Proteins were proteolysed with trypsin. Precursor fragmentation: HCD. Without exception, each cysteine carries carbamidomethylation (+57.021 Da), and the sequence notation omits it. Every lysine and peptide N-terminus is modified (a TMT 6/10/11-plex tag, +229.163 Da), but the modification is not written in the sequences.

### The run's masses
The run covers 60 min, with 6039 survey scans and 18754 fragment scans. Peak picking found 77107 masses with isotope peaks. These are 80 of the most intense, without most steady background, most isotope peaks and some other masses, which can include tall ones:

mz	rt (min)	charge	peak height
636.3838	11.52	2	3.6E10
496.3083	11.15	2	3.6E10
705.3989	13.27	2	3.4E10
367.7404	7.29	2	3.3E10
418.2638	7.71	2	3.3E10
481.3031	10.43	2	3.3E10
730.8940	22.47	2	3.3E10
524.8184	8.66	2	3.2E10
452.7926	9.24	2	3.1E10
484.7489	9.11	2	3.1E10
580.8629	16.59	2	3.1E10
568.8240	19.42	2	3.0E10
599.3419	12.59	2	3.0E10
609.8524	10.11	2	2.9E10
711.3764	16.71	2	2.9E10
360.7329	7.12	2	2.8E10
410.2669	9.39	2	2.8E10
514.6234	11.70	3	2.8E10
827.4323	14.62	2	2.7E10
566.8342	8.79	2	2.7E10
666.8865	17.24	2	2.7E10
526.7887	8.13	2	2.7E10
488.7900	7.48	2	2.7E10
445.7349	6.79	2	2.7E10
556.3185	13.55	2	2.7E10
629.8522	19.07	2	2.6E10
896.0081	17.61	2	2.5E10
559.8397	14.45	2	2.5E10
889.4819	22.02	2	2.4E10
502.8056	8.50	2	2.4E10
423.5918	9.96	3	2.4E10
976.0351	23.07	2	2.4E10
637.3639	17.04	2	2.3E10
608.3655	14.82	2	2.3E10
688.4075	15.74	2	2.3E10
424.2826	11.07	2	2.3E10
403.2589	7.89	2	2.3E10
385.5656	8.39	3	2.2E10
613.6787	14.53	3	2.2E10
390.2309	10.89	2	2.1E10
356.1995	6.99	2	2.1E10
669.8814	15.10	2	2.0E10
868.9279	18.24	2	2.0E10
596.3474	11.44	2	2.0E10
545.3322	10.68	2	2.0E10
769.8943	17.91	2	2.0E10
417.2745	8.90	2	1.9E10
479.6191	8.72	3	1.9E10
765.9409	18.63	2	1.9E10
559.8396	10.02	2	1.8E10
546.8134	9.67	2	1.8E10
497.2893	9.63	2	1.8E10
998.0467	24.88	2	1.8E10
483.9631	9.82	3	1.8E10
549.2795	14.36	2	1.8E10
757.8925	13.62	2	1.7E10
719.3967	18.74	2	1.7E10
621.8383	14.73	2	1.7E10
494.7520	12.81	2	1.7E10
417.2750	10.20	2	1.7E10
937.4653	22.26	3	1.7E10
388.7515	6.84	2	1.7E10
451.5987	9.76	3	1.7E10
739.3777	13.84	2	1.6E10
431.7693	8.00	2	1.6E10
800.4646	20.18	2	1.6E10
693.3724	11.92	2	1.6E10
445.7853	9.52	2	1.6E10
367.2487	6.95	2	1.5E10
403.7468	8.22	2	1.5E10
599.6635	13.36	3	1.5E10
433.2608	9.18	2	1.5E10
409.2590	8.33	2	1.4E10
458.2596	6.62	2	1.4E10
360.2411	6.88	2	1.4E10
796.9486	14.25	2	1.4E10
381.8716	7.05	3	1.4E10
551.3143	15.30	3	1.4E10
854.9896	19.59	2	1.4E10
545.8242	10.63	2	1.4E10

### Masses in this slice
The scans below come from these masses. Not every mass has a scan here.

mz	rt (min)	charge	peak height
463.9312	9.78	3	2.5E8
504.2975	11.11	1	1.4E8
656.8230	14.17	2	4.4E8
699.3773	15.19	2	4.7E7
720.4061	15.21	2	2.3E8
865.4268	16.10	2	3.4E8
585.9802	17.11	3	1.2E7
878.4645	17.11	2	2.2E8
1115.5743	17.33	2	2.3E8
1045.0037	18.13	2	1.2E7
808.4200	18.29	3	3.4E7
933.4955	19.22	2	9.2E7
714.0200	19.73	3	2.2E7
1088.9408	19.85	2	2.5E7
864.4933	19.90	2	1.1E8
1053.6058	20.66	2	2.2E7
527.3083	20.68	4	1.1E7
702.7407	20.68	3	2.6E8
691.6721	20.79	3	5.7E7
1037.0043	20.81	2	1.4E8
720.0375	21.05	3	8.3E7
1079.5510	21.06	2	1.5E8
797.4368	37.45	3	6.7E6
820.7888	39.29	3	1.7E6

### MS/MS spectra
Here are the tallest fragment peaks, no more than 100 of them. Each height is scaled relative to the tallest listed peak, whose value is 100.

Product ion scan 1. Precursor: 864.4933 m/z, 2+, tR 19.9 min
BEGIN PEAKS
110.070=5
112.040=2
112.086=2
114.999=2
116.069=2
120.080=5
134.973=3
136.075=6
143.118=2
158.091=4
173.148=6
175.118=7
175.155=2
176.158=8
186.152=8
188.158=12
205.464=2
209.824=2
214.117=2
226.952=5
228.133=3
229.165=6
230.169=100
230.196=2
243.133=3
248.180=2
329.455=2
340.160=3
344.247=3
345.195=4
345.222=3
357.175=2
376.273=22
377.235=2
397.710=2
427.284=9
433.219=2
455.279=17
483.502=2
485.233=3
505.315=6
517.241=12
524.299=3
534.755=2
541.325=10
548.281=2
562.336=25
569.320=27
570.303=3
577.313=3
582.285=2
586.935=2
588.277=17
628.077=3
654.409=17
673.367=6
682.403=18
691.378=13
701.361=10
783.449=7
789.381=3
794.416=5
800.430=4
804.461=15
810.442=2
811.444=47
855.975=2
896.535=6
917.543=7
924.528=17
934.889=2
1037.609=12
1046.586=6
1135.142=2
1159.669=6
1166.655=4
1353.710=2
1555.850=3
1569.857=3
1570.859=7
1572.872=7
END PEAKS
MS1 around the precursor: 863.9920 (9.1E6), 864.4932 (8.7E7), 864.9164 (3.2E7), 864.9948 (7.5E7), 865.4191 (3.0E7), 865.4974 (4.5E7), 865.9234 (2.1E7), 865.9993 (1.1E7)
Sequence: PQNLEILEGEK (99%)
What each peak is: 230.169 = intact tag, 811.444 = b5, 569.320 = b3, 562.336 = y3, 376.273 = y1, 682.403 = b4, 654.409 = a4, 455.279 = b2, 924.528 = b6, 804.461 = y5, 691.378 = y4, 1037.609 = b7, 541.325 = a3, 427.284 = a2, 783.449 = a5, 917.543 = y6, 505.315 = y2, 673.367 = y4-H2O, 1159.669 = y8, 896.535 = a6, 1046.586 = y7, 794.416 = b5-NH3, 1166.655 = b8, 243.133 = int. LE, 228.133 = int. NL, 485.233 = int. QNLE, 855.975 = precursor-NH3++, 357.175 = int. NLE

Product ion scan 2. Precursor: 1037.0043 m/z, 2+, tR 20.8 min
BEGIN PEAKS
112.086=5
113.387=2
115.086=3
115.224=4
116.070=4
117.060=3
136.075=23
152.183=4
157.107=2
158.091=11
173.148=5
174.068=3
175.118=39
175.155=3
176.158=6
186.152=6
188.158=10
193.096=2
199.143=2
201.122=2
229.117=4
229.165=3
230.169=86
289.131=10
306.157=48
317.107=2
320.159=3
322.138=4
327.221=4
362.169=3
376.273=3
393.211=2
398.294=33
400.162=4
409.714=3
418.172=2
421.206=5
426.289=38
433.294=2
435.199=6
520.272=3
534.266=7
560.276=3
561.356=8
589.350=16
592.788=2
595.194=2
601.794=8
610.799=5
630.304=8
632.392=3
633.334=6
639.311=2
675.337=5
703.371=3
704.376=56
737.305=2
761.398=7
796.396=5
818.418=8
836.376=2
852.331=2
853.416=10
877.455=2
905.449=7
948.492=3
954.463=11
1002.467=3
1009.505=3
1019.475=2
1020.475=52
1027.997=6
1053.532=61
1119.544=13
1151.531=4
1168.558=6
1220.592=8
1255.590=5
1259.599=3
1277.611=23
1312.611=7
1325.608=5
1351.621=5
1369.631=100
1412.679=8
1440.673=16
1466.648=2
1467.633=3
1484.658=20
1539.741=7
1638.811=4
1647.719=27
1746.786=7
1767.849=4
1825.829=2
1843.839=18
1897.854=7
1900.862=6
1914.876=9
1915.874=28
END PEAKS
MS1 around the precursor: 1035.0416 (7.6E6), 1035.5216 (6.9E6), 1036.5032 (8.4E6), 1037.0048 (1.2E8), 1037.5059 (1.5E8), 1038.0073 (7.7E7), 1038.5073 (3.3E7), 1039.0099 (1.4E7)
Sequence: PVYDGGSDVTGYVVEMR (99%)
What each peak is: 1369.631 = y13, 230.169 = intact tag, 1053.532 = y9, 704.376 = b4, 1020.475 = b8, 306.157 = y2, 175.118 = y1, 426.289 = b2, 398.294 = a2, 1647.719 = y15, 1277.611 = b11, 136.075 = imm Y, 1484.658 = y14, 1440.673 = b12, 589.350 = b3, 1119.544 = b9, 158.091 = y1-NH3, 954.463 = y8, 853.416 = y7, 289.131 = y2-NH3, 1220.592 = b10, 561.356 = a3, 1412.679 = a12, 818.418 = b6, 534.266 = y4, 761.398 = b5, 1312.611 = y12, 1746.786 = y16, 905.449 = b7, 1539.741 = b13, 1027.997 = precursor-H2O++, 435.199 = y3, 633.334 = y5, 1168.558 = y10, 1351.621 = y13-H2O, 1255.590 = y11, 421.206 = int. VTGY, 796.396 = y6, 112.086 = imm R-NH3, 1151.531 = y10-NH3, 322.138 = int. TGY, 1767.849 = b15, 229.117 = int. VE, 1638.811 = b14, 327.221 = b1, 1259.599 = b11-H2O, 1467.633 = y14-NH3, 1002.467 = b8-H2O, 320.159 = int. GYV, 877.455 = a7, 1466.648 = y14-H2O, 418.172 = y3-NH3, 201.122 = int. VT, 199.143 = int. VV, 317.107 = int. DGGS, 157.107 = y1-H2O

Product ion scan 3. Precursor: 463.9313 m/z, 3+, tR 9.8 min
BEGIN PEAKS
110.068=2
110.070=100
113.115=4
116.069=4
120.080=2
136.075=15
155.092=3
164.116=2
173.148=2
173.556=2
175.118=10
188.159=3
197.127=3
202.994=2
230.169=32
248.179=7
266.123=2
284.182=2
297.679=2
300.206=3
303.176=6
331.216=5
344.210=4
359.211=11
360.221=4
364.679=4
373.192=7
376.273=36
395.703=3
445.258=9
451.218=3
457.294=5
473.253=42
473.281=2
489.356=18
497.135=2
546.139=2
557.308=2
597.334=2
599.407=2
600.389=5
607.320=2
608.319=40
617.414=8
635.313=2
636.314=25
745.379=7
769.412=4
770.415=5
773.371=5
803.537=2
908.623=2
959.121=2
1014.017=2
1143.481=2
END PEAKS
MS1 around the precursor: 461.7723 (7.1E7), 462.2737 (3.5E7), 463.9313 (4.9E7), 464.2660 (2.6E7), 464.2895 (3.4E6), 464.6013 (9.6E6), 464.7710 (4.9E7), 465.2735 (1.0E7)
Sequence: ENYHQIK (85%)
What each peak is: 110.070 = imm H, 473.253 = b2, 608.319 = a3, 376.273 = y1, 230.169 = intact tag, 636.314 = b3, 489.356 = y2, 136.075 = imm Y, 359.211 = b1, 445.258 = a2, 617.414 = y3, 745.379 = a4, 773.371 = b4, 600.389 = y3-NH3, 331.216 = a1, 451.218 = b5++, 266.123 = int. HQ, 599.407 = y3-H2O

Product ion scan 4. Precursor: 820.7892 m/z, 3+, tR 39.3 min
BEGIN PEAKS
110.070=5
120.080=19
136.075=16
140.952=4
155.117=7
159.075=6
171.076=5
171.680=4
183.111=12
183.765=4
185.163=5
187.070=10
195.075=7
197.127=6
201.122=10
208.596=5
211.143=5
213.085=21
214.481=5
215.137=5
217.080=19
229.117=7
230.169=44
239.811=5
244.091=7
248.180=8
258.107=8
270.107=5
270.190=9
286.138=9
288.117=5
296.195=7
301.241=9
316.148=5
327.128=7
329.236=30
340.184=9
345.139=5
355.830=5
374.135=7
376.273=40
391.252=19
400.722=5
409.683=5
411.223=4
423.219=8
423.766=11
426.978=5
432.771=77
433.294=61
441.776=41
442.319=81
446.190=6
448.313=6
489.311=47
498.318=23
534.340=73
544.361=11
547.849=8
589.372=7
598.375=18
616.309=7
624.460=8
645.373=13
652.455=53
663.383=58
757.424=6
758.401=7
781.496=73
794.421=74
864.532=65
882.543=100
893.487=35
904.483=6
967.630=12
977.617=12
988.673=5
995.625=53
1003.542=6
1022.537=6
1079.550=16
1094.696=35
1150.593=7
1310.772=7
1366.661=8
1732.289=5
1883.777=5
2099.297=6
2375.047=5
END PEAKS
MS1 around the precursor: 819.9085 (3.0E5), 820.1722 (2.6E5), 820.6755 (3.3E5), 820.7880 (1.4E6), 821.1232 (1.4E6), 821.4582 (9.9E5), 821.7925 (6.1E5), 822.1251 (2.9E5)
Sequence: VLPLETLVTDAGEVMETGK (99%)
What each peak is: 882.543 = b6, 442.319 = b2, 794.421 = y5, 534.340 = y3, 781.496 = b5, 864.532 = b6-H2O, 433.294 = y2, 663.383 = y4, 652.455 = b4, 995.625 = b7, 230.169 = intact tag, 376.273 = y1, 893.487 = y6, 1094.696 = b8, 329.236 = b1, 217.080 = int. TD, 1079.550 = y8, 645.373 = y4-H2O, 977.617 = b7-H2O, 183.111 = int. VT-H2O, 967.630 = a7, 187.070 = int. DA, 201.122 = int. VT, 286.138 = int. GEV, 301.241 = a1, 340.184 = int. PLE, 1366.661 = y11, 624.460 = a4, 258.107 = int. AGE, 229.117 = int. EV, 1310.772 = b10, 1150.593 = y9, 244.091 = int. DAG, 197.127 = int. TL-H2O, 1022.537 = y7, 159.075 = int. TG, 215.137 = int. TL, 288.117 = int. TDA, 316.148 = int. VTD, 345.139 = int. TDAG, 270.107 = int. TDA-H2O, 211.143 = int. LP

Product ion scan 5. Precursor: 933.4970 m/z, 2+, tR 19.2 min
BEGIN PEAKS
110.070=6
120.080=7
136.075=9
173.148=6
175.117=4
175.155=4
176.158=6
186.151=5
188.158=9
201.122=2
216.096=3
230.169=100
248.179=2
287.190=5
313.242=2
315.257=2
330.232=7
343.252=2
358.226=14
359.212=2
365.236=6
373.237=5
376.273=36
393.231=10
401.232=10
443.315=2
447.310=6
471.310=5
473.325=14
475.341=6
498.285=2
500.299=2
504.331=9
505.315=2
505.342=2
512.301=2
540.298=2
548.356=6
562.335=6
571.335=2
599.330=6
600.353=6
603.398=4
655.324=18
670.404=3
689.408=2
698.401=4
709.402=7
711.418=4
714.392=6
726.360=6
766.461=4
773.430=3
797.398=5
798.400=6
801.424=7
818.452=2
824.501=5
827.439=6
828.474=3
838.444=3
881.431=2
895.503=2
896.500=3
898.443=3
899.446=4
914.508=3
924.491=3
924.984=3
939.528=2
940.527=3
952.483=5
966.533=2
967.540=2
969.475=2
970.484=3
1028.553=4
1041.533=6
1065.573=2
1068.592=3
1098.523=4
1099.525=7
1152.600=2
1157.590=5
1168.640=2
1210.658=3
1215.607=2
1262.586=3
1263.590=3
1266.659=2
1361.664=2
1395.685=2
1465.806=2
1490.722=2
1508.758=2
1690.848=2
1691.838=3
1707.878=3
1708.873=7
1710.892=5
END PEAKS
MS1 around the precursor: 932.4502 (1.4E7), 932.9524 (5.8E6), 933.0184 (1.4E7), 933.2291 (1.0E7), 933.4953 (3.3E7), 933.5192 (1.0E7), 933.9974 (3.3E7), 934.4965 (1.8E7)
Sequence: QLENSLNEFGEK (99%)
What each peak is: 230.169 = intact tag, 376.273 = y1, 358.226 = b1, 120.080 = imm F, 330.232 = a1, 709.402 = y4, 801.424 = b5, 562.335 = y3, 600.353 = b3, 714.392 = b4, 952.483 = y6, 1157.590 = b8, 471.310 = b2, 1028.553 = b7, 924.984 = precursor-NH3++, 896.500 = b6-H2O, 914.508 = b6, 838.444 = y5, 773.430 = a5, 924.491 = precursor-H2O++, 1152.600 = y8, 1508.758 = y11, 443.315 = a2, 1490.722 = b11, 1395.685 = y10, 1065.573 = y7, 505.315 = y2
Likely interfering peptide: GNPTVEVDLYTAK/2 at m/z 933.02, with 401.232 = b2, 447.310 = y2, 498.285 = b3, 548.356 = y3, 599.330 = b4, 698.401 = b5, 711.418 = y4, 824.501 = y5, 827.439 = b6, 939.528 = y6, 1041.533 = b8

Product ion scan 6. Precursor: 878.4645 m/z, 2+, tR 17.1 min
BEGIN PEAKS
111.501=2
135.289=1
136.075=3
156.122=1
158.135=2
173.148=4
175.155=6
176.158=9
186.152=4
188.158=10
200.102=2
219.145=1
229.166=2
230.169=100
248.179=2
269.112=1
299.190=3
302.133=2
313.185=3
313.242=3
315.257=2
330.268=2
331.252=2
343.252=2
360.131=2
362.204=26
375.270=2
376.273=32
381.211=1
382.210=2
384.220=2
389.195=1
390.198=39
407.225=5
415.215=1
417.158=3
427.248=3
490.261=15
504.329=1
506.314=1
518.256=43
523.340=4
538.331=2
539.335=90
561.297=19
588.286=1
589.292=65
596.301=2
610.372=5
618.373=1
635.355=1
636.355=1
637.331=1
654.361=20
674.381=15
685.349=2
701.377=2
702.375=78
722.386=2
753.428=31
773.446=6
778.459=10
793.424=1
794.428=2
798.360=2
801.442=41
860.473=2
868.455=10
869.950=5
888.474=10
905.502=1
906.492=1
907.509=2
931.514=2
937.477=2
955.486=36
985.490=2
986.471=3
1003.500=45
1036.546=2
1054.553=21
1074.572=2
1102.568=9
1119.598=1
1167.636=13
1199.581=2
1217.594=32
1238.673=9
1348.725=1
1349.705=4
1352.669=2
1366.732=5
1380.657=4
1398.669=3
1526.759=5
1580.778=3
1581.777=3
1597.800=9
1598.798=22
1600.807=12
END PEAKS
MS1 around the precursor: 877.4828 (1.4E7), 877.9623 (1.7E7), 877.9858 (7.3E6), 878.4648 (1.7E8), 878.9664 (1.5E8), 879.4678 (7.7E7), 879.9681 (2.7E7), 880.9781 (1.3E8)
Sequence: CQALVSDVDYK (99%)
What each peak is: 230.169 = intact tag, 539.335 = y2, 702.375 = b4, 589.292 = b3, 1003.500 = b7, 518.256 = b2, 801.442 = b5, 390.198 = b1, 955.486 = y6, 1217.594 = b9, 376.273 = y1, 753.428 = y4, 362.204 = a1, 1054.553 = y7, 654.361 = y3, 561.297 = a3, 490.261 = a2, 674.381 = a4, 1167.636 = y8, 888.474 = b6, 868.455 = y5, 1238.673 = y9, 1102.568 = b8, 773.446 = a5, 1366.732 = y10, 869.950 = precursor-NH3++, 1380.657 = b10, 1349.705 = y10-NH3, 313.185 = int. QAL, 136.075 = imm Y, 417.158 = int. SDVD, 986.471 = b7-NH3, 985.490 = b7-H2O, 1352.669 = a10, 1199.581 = b9-H2O, 937.477 = y6-H2O, 200.102 = int. QA, 685.349 = b4-NH3, 1036.546 = y7-H2O, 302.133 = int. VSD, 1074.572 = a8, 637.331 = y3-NH3, 1348.725 = y10-H2O, 636.355 = y3-H2O, 415.215 = int. LVSD

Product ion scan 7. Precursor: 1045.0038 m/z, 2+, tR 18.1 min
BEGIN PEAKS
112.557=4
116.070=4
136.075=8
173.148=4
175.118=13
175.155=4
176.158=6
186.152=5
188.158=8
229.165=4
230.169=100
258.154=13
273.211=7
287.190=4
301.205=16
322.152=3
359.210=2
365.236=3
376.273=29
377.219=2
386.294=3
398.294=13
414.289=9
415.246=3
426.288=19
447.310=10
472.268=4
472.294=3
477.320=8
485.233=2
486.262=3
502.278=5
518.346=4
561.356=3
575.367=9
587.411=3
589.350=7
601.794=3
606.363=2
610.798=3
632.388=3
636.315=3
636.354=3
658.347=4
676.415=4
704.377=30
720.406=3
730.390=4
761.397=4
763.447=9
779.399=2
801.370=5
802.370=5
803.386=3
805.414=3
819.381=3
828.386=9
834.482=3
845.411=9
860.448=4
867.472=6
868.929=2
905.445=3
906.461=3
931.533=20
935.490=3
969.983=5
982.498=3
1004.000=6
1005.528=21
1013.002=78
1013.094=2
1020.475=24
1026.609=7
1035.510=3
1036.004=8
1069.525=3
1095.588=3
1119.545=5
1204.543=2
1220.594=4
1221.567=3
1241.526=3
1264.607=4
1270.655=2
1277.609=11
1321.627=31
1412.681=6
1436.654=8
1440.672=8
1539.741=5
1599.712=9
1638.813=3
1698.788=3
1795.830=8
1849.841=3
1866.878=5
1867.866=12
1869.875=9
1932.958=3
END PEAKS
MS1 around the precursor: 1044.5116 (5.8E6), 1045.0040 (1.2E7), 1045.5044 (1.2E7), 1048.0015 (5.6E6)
Compared with scan 2, the neutral mass is about 16.00 Da heavier. Recurring here: that scan's b8, b9, b10, b11, b12, b13, b14 and y1. Moved by the same mass: scan 2's y2 to 322.152, y9 to 1069.525.
Sequence: PVYDGGSDVTGYVVEM[+15.9949]R (99%)
What each peak is: 230.169 = intact tag, 1013.002 = precursor-CH4SO++, 1321.627 = y13-CH4SO, 704.377 = b4, 1020.475 = b8, 1005.528 = y9-CH4SO, 426.288 = b2, 175.118 = y1, 398.294 = a2, 258.154 = y2-CH4SO, 1277.609 = b11, 1599.712 = y15-CH4SO, 1440.672 = b12, 136.075 = imm Y, 1436.654 = y14-CH4SO, 1036.004 = precursor-H2O++, 589.350 = b3, 1412.681 = a12, 1539.741 = b13, 1119.545 = b9, 761.397 = b5, 1264.607 = y12-CH4SO, 1220.594 = b10, 1698.788 = y16-CH4SO, 561.356 = a3, 906.461 = y8-CH4SO, 905.445 = b7, 805.414 = y7-CH4SO, 1638.813 = b14, 486.262 = y4-CH4SO, 322.152 = y2, 1069.525 = y9

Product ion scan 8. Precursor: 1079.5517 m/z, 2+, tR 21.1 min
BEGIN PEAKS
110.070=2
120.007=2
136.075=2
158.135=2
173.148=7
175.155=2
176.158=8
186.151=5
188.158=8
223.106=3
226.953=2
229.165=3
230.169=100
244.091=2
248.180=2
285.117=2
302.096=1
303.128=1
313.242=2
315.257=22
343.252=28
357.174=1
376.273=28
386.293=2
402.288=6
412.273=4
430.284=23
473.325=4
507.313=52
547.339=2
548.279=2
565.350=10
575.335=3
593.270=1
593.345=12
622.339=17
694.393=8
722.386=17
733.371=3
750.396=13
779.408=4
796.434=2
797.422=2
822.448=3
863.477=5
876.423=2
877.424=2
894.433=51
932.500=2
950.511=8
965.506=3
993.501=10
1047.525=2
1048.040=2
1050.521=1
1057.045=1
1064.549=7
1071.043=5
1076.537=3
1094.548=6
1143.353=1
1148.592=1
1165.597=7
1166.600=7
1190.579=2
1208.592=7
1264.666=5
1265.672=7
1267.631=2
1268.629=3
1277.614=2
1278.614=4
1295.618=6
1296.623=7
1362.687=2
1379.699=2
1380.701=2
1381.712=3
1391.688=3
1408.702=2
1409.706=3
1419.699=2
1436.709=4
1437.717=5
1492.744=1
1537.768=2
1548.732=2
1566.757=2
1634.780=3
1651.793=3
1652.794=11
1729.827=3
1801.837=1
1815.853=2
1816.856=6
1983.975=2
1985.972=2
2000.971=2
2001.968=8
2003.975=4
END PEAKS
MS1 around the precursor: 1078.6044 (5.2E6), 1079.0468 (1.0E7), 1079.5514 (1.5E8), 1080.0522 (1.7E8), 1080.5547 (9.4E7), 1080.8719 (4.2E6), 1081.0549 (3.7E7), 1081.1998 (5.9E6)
Sequence: LSYEGDVTNSLQDMK (99%)
What each peak is: 230.169 = intact tag, 507.313 = y2, 894.433 = b6, 343.252 = b1, 376.273 = y1, 430.284 = b2, 315.257 = a1, 622.339 = y3, 722.386 = b4, 750.396 = y4, 593.345 = b3, 993.501 = b7, 565.350 = a3, 694.393 = a4, 950.511 = y6, 1166.600 = y8 iso1, 1265.672 = y9 iso1, 1064.549 = y7, 1296.623 = b10 iso1, 1208.592 = b9, 1165.597 = y8, 1295.618 = b10, 1094.548 = b8, 402.288 = a2, 1264.666 = y9, 1071.043 = precursor-NH3++, 1437.717 = y11 iso1, 863.477 = y5, 779.408 = b5, 1436.709 = y11, 412.273 = b2-H2O, 733.371 = y4-NH3, 1381.712 = y10 iso2, 1651.793 = b13, 965.506 = a7, 1076.537 = b8-H2O, 1409.706 = b11 iso1, 1268.629 = a10 iso1, 575.335 = b3-H2O, 1391.688 = b11-NH3, 1408.702 = b11, 136.075 = imm Y, 1267.631 = a10, 1380.701 = y10 iso1, 1419.699 = y11-NH3, 1277.614 = b10-H2O, 1047.525 = y7-NH3, 1815.853 = y14, 1548.732 = y12-NH3, 932.500 = y6-H2O, 244.091 = int. QD, 285.117 = int. TNS-H2O, 1190.579 = b9-H2O, 1379.699 = y10, 876.423 = b6-H2O, 357.174 = int. LQD, 303.128 = int. TNS, 302.096 = int. EGD

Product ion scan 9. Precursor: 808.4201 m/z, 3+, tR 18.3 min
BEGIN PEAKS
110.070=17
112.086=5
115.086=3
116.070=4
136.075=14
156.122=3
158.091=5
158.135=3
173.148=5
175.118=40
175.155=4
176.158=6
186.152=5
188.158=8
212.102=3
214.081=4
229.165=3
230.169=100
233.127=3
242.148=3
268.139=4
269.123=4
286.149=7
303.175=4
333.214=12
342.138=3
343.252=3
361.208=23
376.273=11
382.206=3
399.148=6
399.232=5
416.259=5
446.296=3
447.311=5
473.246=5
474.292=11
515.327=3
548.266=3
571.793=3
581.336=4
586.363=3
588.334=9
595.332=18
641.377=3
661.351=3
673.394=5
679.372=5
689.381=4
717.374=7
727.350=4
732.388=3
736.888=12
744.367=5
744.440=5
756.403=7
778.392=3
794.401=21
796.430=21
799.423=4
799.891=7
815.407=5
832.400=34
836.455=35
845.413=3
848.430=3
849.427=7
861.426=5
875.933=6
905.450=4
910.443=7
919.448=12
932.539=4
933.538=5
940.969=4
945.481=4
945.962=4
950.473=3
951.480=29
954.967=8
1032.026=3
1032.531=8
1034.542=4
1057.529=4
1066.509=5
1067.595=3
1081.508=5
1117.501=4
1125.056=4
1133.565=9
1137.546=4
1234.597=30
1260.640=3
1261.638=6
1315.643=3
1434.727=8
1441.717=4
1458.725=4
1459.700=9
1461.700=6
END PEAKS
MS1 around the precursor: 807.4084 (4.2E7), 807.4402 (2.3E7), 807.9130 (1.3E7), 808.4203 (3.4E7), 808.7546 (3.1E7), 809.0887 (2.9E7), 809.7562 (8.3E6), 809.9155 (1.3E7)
Sequence: MLNEDKPADDYSAVLQR (99%)
What each peak is: 230.169 = intact tag, 175.118 = y1, 836.455 = y7, 832.400 = b5, 1234.597 = y11, 951.480 = y8, 361.208 = b1, 794.401 = b10++, 796.430 = y12++, 595.332 = b6++, 136.075 = imm Y, 333.214 = a1, 736.888 = b9++, 919.448 = b12++, 474.292 = b2, 588.334 = b3, 954.967 = b13++, 286.149 = y2-NH3, 717.374 = b4, 910.443 = b12-H2O++, 399.148 = int. PADD, 875.933 = b11++, 416.259 = y3, 158.091 = y1-NH3, 1066.509 = y9, 679.372 = b8++, 399.232 = y3-NH3, 112.086 = imm R-NH3, 673.394 = y6, 689.381 = a4, 1137.546 = y10, 303.175 = y2, 945.962 = b13-H2O++, 641.377 = int. DKPA, 242.148 = int. LQ, 515.327 = y4, 1032.026 = y16++, 446.296 = a2, 586.363 = y5

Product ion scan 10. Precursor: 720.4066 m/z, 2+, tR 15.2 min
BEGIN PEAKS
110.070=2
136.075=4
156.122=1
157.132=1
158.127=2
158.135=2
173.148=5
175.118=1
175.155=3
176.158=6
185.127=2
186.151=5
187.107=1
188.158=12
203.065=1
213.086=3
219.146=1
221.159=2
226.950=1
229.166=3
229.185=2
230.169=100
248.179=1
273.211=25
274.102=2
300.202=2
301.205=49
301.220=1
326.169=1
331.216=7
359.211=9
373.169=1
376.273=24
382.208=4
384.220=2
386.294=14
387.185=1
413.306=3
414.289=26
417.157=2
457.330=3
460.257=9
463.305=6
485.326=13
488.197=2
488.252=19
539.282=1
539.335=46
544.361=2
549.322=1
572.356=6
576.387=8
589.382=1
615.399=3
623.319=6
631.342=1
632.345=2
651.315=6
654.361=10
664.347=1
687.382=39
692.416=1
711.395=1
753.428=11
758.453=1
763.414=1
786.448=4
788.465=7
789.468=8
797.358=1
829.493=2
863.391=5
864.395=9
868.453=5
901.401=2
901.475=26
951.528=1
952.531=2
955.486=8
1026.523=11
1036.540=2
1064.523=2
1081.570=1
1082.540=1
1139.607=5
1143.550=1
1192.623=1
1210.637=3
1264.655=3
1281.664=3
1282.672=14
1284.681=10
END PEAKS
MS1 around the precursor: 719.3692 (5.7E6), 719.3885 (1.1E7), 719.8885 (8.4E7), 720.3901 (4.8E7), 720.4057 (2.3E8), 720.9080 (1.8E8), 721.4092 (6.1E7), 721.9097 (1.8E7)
Sequence: AIASDVDYK (99%)
What each peak is: 230.169 = intact tag, 301.205 = b1, 539.335 = y2, 687.382 = b5, 414.289 = b2, 901.475 = b7, 273.211 = a1, 376.273 = y1, 386.294 = a2, 485.326 = b3, 1026.523 = y7, 753.428 = y4, 654.361 = y3, 955.486 = y6, 572.356 = b4, 1139.607 = y8, 868.453 = y5, 786.448 = b6, 136.075 = imm Y, 457.330 = a3, 544.361 = a4, 417.157 = int. SDVD, 274.102 = int. ASD, 185.127 = int. IA, 157.132 = int. IA-CO, 758.453 = a6, 387.185 = int. IASD, 203.065 = int. SD, 711.395 = precursor-H2O++, 373.169 = int. ASDV

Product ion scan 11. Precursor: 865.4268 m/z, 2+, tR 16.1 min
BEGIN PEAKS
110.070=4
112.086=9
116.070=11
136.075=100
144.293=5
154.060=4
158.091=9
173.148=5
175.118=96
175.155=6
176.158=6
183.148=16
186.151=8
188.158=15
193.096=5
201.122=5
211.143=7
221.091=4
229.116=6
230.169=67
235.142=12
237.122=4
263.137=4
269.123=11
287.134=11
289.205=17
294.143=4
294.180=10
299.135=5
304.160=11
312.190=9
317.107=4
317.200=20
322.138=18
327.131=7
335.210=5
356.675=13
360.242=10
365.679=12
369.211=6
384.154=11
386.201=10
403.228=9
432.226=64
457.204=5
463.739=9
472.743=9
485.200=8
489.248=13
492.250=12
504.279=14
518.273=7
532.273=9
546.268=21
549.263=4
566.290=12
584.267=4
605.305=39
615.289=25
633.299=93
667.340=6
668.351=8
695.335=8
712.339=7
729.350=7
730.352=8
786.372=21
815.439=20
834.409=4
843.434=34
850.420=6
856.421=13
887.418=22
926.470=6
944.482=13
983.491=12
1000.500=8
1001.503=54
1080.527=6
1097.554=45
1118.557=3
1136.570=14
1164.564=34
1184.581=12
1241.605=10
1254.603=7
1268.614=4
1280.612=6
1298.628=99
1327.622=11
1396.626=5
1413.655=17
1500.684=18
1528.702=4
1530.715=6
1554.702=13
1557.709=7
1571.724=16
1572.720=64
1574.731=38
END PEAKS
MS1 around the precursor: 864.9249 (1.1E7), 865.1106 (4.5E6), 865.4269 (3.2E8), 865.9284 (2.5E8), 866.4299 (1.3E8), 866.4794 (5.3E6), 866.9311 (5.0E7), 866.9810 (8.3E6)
Sequence: SDGGSPITGYYVER (99%)
What each peak is: 136.075 = imm Y, 1298.628 = y12, 175.118 = y1, 633.299 = b5, 230.169 = intact tag, 432.226 = b2, 1001.503 = b9, 1097.554 = y9, 605.305 = a5, 843.434 = b7, 1164.564 = b10, 615.289 = b5-H2O, 887.418 = y7, 546.268 = b4, 786.372 = y6, 317.200 = b1, 815.439 = a7, 322.138 = int. TGY, 289.205 = a1, 1413.655 = y13, 183.148 = int. PI-CO, 1136.570 = a10, 489.248 = b3, 856.421 = precursor-H2O++, 944.482 = b8, 566.290 = y4, 235.142 = int. YV-CO, 1184.581 = y10, 983.491 = b9-H2O, 1327.622 = b11, 304.160 = y2, 384.154 = int. GYY, 287.134 = y2-NH3, 1241.605 = y11, 386.201 = y3-NH3, 294.180 = int. PIT-H2O, 312.190 = int. PIT, 158.091 = y1-NH3, 403.228 = y3, 112.086 = imm R-NH3, 532.273 = int. PITGY, 695.335 = int. PITGYY, 730.352 = b6, 485.200 = int. TGYY, 1000.500 = y8, 518.273 = a4, 211.143 = int. PI, 712.339 = b6-H2O, 327.131 = int. YY, 729.350 = y5, 369.211 = int. PITG, 1280.612 = y12-H2O, 926.470 = b8-H2O, 229.116 = int. VE, 1080.527 = y9-NH3, 193.096 = int. GY-CO, 299.135 = int. GGSP, 201.122 = int. VE-CO, 1396.626 = y13-NH3, 549.263 = y4-NH3, 317.107 = int. DGGS, 221.091 = int. GY, 263.137 = int. YV

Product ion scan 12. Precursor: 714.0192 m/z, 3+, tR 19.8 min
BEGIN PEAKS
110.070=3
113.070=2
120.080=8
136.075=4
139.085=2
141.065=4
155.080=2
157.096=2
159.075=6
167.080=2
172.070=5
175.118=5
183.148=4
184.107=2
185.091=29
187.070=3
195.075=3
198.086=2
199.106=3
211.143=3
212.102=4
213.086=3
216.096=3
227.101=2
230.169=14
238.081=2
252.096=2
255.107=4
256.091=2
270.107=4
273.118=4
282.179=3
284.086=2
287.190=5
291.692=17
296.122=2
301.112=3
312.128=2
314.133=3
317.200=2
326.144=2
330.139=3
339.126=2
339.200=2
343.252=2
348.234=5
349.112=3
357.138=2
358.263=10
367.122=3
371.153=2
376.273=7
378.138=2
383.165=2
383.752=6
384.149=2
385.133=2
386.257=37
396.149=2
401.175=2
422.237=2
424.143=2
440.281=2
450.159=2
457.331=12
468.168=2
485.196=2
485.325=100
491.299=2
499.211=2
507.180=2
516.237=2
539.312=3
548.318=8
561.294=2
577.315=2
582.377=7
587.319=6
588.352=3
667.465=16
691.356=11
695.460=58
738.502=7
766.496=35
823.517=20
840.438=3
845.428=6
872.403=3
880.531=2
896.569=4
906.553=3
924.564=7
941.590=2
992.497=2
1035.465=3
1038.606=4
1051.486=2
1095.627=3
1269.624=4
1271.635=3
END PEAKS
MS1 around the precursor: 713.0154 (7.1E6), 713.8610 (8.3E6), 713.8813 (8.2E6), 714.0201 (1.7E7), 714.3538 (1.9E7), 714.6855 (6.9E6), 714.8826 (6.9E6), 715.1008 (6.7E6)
Sequence: SPYNPGFLYGTPTPEDR (90%)
What each peak is: 386.257 = a2, 230.169 = intact tag, 691.356 = b4, 120.080 = imm F, 845.428 = b6, 175.118 = y1, 136.075 = imm Y, 273.118 = y2-NH3, 872.403 = y8, 1035.465 = y9, 401.175 = y3-H2O, 992.497 = b7, 577.315 = b3, 516.237 = y4, 317.200 = b1, 499.211 = y4-NH3

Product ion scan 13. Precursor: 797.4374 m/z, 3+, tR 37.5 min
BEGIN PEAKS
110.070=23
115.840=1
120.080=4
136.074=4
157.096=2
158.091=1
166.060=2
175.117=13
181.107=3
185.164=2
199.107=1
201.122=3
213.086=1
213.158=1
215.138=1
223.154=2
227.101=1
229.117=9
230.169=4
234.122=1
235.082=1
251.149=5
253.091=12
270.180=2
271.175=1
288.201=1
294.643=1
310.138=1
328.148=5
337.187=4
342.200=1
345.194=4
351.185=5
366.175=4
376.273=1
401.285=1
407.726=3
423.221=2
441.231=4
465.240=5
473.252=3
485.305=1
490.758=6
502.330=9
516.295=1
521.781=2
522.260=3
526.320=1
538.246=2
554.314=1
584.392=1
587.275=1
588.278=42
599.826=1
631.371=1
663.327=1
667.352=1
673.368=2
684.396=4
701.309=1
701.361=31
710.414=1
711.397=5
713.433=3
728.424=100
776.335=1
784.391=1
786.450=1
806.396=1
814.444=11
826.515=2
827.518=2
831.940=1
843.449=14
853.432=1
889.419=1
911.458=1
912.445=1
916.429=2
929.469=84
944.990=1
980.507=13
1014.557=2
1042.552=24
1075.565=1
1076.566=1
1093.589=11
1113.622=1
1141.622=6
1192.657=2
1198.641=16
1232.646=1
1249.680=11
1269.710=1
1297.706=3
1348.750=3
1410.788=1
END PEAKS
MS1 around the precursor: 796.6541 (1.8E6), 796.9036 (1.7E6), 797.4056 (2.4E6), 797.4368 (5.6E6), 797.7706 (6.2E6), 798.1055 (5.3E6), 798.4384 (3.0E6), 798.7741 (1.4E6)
Sequence: DQDILDLVGVLHDPETLLR (99%)
What each peak is: 728.424 = y6, 929.469 = b6, 588.278 = b3, 701.361 = b4, 1042.552 = b7, 110.070 = imm H, 1198.641 = b9, 843.449 = y7, 980.507 = y8, 175.117 = y1, 253.091 = int. HD, 814.444 = b5, 1093.589 = y9, 1249.680 = y11, 502.330 = y4, 229.117 = int. DI, 490.758 = y8++, 1141.622 = b8, 465.240 = int. VLHD, 251.149 = int. LH, 711.397 = y6-NH3, 328.148 = int. PET, 230.169 = intact tag, 345.194 = b1, 366.175 = int. LHD, 441.231 = int. PETL, 1297.706 = b10, 201.122 = int. DI-CO, 1348.750 = y12, 473.252 = b2, 673.368 = a4, 223.154 = int. LH-CO, 1014.557 = y18-H2O++, 157.096 = int. VG, 1192.657 = y10, 270.180 = int. LVG, 185.164 = int. LV-CO, 911.458 = b6-H2O, 1076.566 = y9-NH3, 401.285 = y3, 271.175 = y2-NH3, 831.940 = b13++, 227.101 = int. PE, 342.200 = int. DIL, 710.414 = y6-H2O, 631.371 = y5, 215.138 = int. TL, 944.990 = b15++, 554.314 = int. PETLL, 1232.646 = y11-NH3, 288.201 = y2, 1410.788 = b11, 213.158 = int. LV, 213.086 = int. DP, 1113.622 = a8, 199.107 = int. PE-CO, 158.091 = y1-NH3, 786.450 = a5, 310.138 = int. PET-H2O, 1269.710 = a10, 912.445 = b6-NH3, 485.305 = y4-NH3

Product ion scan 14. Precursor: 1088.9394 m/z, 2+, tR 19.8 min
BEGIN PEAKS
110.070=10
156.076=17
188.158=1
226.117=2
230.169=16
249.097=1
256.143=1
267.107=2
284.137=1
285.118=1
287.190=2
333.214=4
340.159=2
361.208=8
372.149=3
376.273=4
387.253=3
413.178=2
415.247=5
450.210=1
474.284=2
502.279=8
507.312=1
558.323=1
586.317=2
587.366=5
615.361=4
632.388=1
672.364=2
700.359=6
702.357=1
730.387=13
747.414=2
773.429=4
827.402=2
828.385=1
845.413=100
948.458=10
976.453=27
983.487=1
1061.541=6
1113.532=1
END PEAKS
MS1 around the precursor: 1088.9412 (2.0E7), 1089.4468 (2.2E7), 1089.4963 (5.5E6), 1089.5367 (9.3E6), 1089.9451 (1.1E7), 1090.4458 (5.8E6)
Sequence: MPQNPWESCMDAESEH (90%)
What each peak is: 156.076 = y1, 230.169 = intact tag, 110.070 = imm H, 361.208 = b1, 700.359 = b4, 333.214 = a1, 372.149 = y3, 267.107 = y2-H2O, 586.317 = b3, 672.364 = a4, 285.118 = y2, 983.487 = b6, 558.323 = a3

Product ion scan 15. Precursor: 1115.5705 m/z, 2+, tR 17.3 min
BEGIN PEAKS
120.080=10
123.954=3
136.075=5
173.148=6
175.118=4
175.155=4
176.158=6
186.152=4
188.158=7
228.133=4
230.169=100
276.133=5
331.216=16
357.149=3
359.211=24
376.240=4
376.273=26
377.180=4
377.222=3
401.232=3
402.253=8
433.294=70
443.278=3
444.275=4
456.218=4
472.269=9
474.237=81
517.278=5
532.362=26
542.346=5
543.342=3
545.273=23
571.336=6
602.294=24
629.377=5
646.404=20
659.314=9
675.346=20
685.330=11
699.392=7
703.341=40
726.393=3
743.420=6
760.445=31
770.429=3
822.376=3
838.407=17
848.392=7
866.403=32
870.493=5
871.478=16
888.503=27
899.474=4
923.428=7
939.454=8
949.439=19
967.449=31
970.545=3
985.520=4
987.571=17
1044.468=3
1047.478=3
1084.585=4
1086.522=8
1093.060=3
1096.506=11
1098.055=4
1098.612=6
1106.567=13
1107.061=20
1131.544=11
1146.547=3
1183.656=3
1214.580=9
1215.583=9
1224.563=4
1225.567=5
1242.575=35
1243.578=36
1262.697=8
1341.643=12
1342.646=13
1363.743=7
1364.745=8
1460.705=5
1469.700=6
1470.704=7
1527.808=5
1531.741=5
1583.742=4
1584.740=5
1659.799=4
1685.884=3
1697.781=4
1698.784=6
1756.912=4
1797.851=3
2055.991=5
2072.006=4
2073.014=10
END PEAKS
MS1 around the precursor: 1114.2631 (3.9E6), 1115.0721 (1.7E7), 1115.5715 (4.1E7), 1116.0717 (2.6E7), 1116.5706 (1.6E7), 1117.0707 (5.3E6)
Sequence: EDAGTYTFQVQNNVGK with an M+1 precursor (90%)
What each peak is: 230.169 = intact tag, 474.237 = b2, 433.294 = y2, 703.341 = b5, 1243.578 = b9 iso1, 1242.575 = b9, 866.403 = b6, 967.449 = b7, 760.445 = y5, 888.503 = y6, 376.273 = y1, 532.362 = y3, 602.294 = b4, 359.211 = b1, 545.273 = b3, 646.404 = y4, 675.346 = a5, 1107.061 = precursor-NH3++ iso1, 949.439 = b7-H2O, 987.571 = y7, 838.407 = a6, 871.478 = y6-NH3, 331.216 = a1, 1342.646 = b10 iso1, 1106.567 = precursor-NH3++, 1341.643 = b10, 1096.506 = b8-H2O, 685.330 = b5-H2O, 120.080 = imm F, 1215.583 = a9 iso1, 1214.580 = a9, 1262.697 = y9, 1364.745 = y10 iso1, 939.454 = a7, 848.392 = b6-H2O, 1363.743 = y10, 1470.704 = b11 iso1, 1698.784 = b13 iso1, 743.420 = y5-NH3, 1469.700 = b11, 1098.612 = y8-NH3, 517.278 = a3, 1584.740 = b12 iso1, 276.133 = int. FQ, 136.075 = imm Y, 629.377 = y4-NH3, 1225.567 = b9-H2O iso1, 1224.563 = b9-H2O, 456.218 = int. VQNN, 1583.742 = b12, 228.133 = int. QV, 1697.781 = b13, 377.180 = int. TFQ, 970.545 = y7-NH3, 357.149 = int. QNN

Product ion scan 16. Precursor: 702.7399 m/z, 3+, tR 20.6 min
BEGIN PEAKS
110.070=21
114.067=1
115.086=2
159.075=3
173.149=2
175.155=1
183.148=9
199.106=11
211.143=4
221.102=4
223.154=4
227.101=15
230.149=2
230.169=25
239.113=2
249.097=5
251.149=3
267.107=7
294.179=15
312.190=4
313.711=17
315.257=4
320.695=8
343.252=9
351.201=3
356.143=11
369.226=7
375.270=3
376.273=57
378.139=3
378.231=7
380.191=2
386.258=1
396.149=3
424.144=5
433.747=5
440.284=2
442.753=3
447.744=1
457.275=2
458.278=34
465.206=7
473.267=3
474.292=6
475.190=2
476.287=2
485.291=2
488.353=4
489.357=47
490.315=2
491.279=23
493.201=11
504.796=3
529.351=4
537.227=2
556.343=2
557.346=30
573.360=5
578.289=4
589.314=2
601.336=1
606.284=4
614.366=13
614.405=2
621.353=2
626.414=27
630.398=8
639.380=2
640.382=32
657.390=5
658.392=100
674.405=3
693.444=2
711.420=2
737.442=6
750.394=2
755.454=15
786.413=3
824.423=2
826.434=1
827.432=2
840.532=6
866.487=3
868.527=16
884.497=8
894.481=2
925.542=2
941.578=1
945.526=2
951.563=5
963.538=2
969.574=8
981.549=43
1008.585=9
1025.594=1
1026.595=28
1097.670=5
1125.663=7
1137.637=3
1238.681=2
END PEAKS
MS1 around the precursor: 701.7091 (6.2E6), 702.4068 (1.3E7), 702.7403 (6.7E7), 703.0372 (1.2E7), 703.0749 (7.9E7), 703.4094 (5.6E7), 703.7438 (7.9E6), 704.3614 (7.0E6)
Sequence: LDVTPLTGVPEEHIK (99%)
What each peak is: 658.392 = b4, 376.273 = y1, 489.357 = y2, 981.549 = y6, 458.278 = b2, 640.382 = b4-H2O, 557.346 = b3, 1026.595 = b8, 626.414 = y3, 230.169 = intact tag, 491.279 = y6++, 110.070 = imm H, 313.711 = y3++, 868.527 = b6, 294.179 = int. TPL-H2O, 227.101 = int. PE, 493.201 = int. PEEH, 199.106 = int. TP, 356.143 = int. PEE, 1008.585 = b8-H2O, 343.252 = b1, 183.148 = int. PL-CO, 884.497 = y5, 969.574 = b7, 630.398 = a4, 1125.663 = b9, 369.226 = y4-H2O++, 267.107 = int. EH, 378.231 = y4++, 737.442 = y4-H2O, 840.532 = a6, 249.097 = int. EH-H2O, 433.747 = y5-H2O++, 1097.670 = a9, 951.563 = b7-H2O, 529.351 = a3, 223.154 = int. HI-CO, 315.257 = a1, 211.143 = int. PL, 606.284 = int. PEEHI, 312.190 = int. TPL, 159.075 = int. TG, 1137.637 = y8, 396.149 = int. EEH, 251.149 = int. HI, 378.139 = int. EEH-H2O, 866.487 = y5-H2O, 442.753 = y5++, 963.538 = y6-H2O, 380.191 = int. EHI, 1238.681 = y9, 239.113 = int. EH-CO, 941.578 = a7

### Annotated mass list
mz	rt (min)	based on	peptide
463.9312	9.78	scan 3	ENYHQIK
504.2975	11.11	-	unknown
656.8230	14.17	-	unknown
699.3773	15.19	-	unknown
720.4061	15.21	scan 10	AIASDVDYK
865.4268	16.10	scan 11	SDGGSPITGYYVER
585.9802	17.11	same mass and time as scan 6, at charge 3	CQALVSDVDYK
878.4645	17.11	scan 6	CQALVSDVDYK
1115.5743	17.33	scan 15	EDAGTYTFQVQNNVGK with an M+1 precursor
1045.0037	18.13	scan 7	PVYDGGSDVTGYVVEM[+15.9949]R
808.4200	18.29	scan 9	MLNEDKPADDYSAVLQR
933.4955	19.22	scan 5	QLENSLNEFGEK
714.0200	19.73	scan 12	SPYNPGFLYGTPTPEDR
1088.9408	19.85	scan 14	MPQNPWESCMDAESEH
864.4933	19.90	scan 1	PQNLEILEGEK
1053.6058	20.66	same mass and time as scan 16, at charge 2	LDVTPLTGVPEEHIK
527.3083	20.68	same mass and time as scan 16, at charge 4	LDVTPLTGVPEEHIK
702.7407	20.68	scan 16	LDVTPLTGVPEEHIK
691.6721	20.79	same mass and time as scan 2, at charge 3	PVYDGGSDVTGYVVEMR
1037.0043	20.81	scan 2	PVYDGGSDVTGYVVEMR
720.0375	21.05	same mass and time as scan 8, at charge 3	LSYEGDVTNSLQDMK
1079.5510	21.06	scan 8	LSYEGDVTNSLQDMK
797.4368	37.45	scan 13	DQDILDLVGVLHDPETLLR
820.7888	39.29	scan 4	VLPLETLVTDAGEVMETGK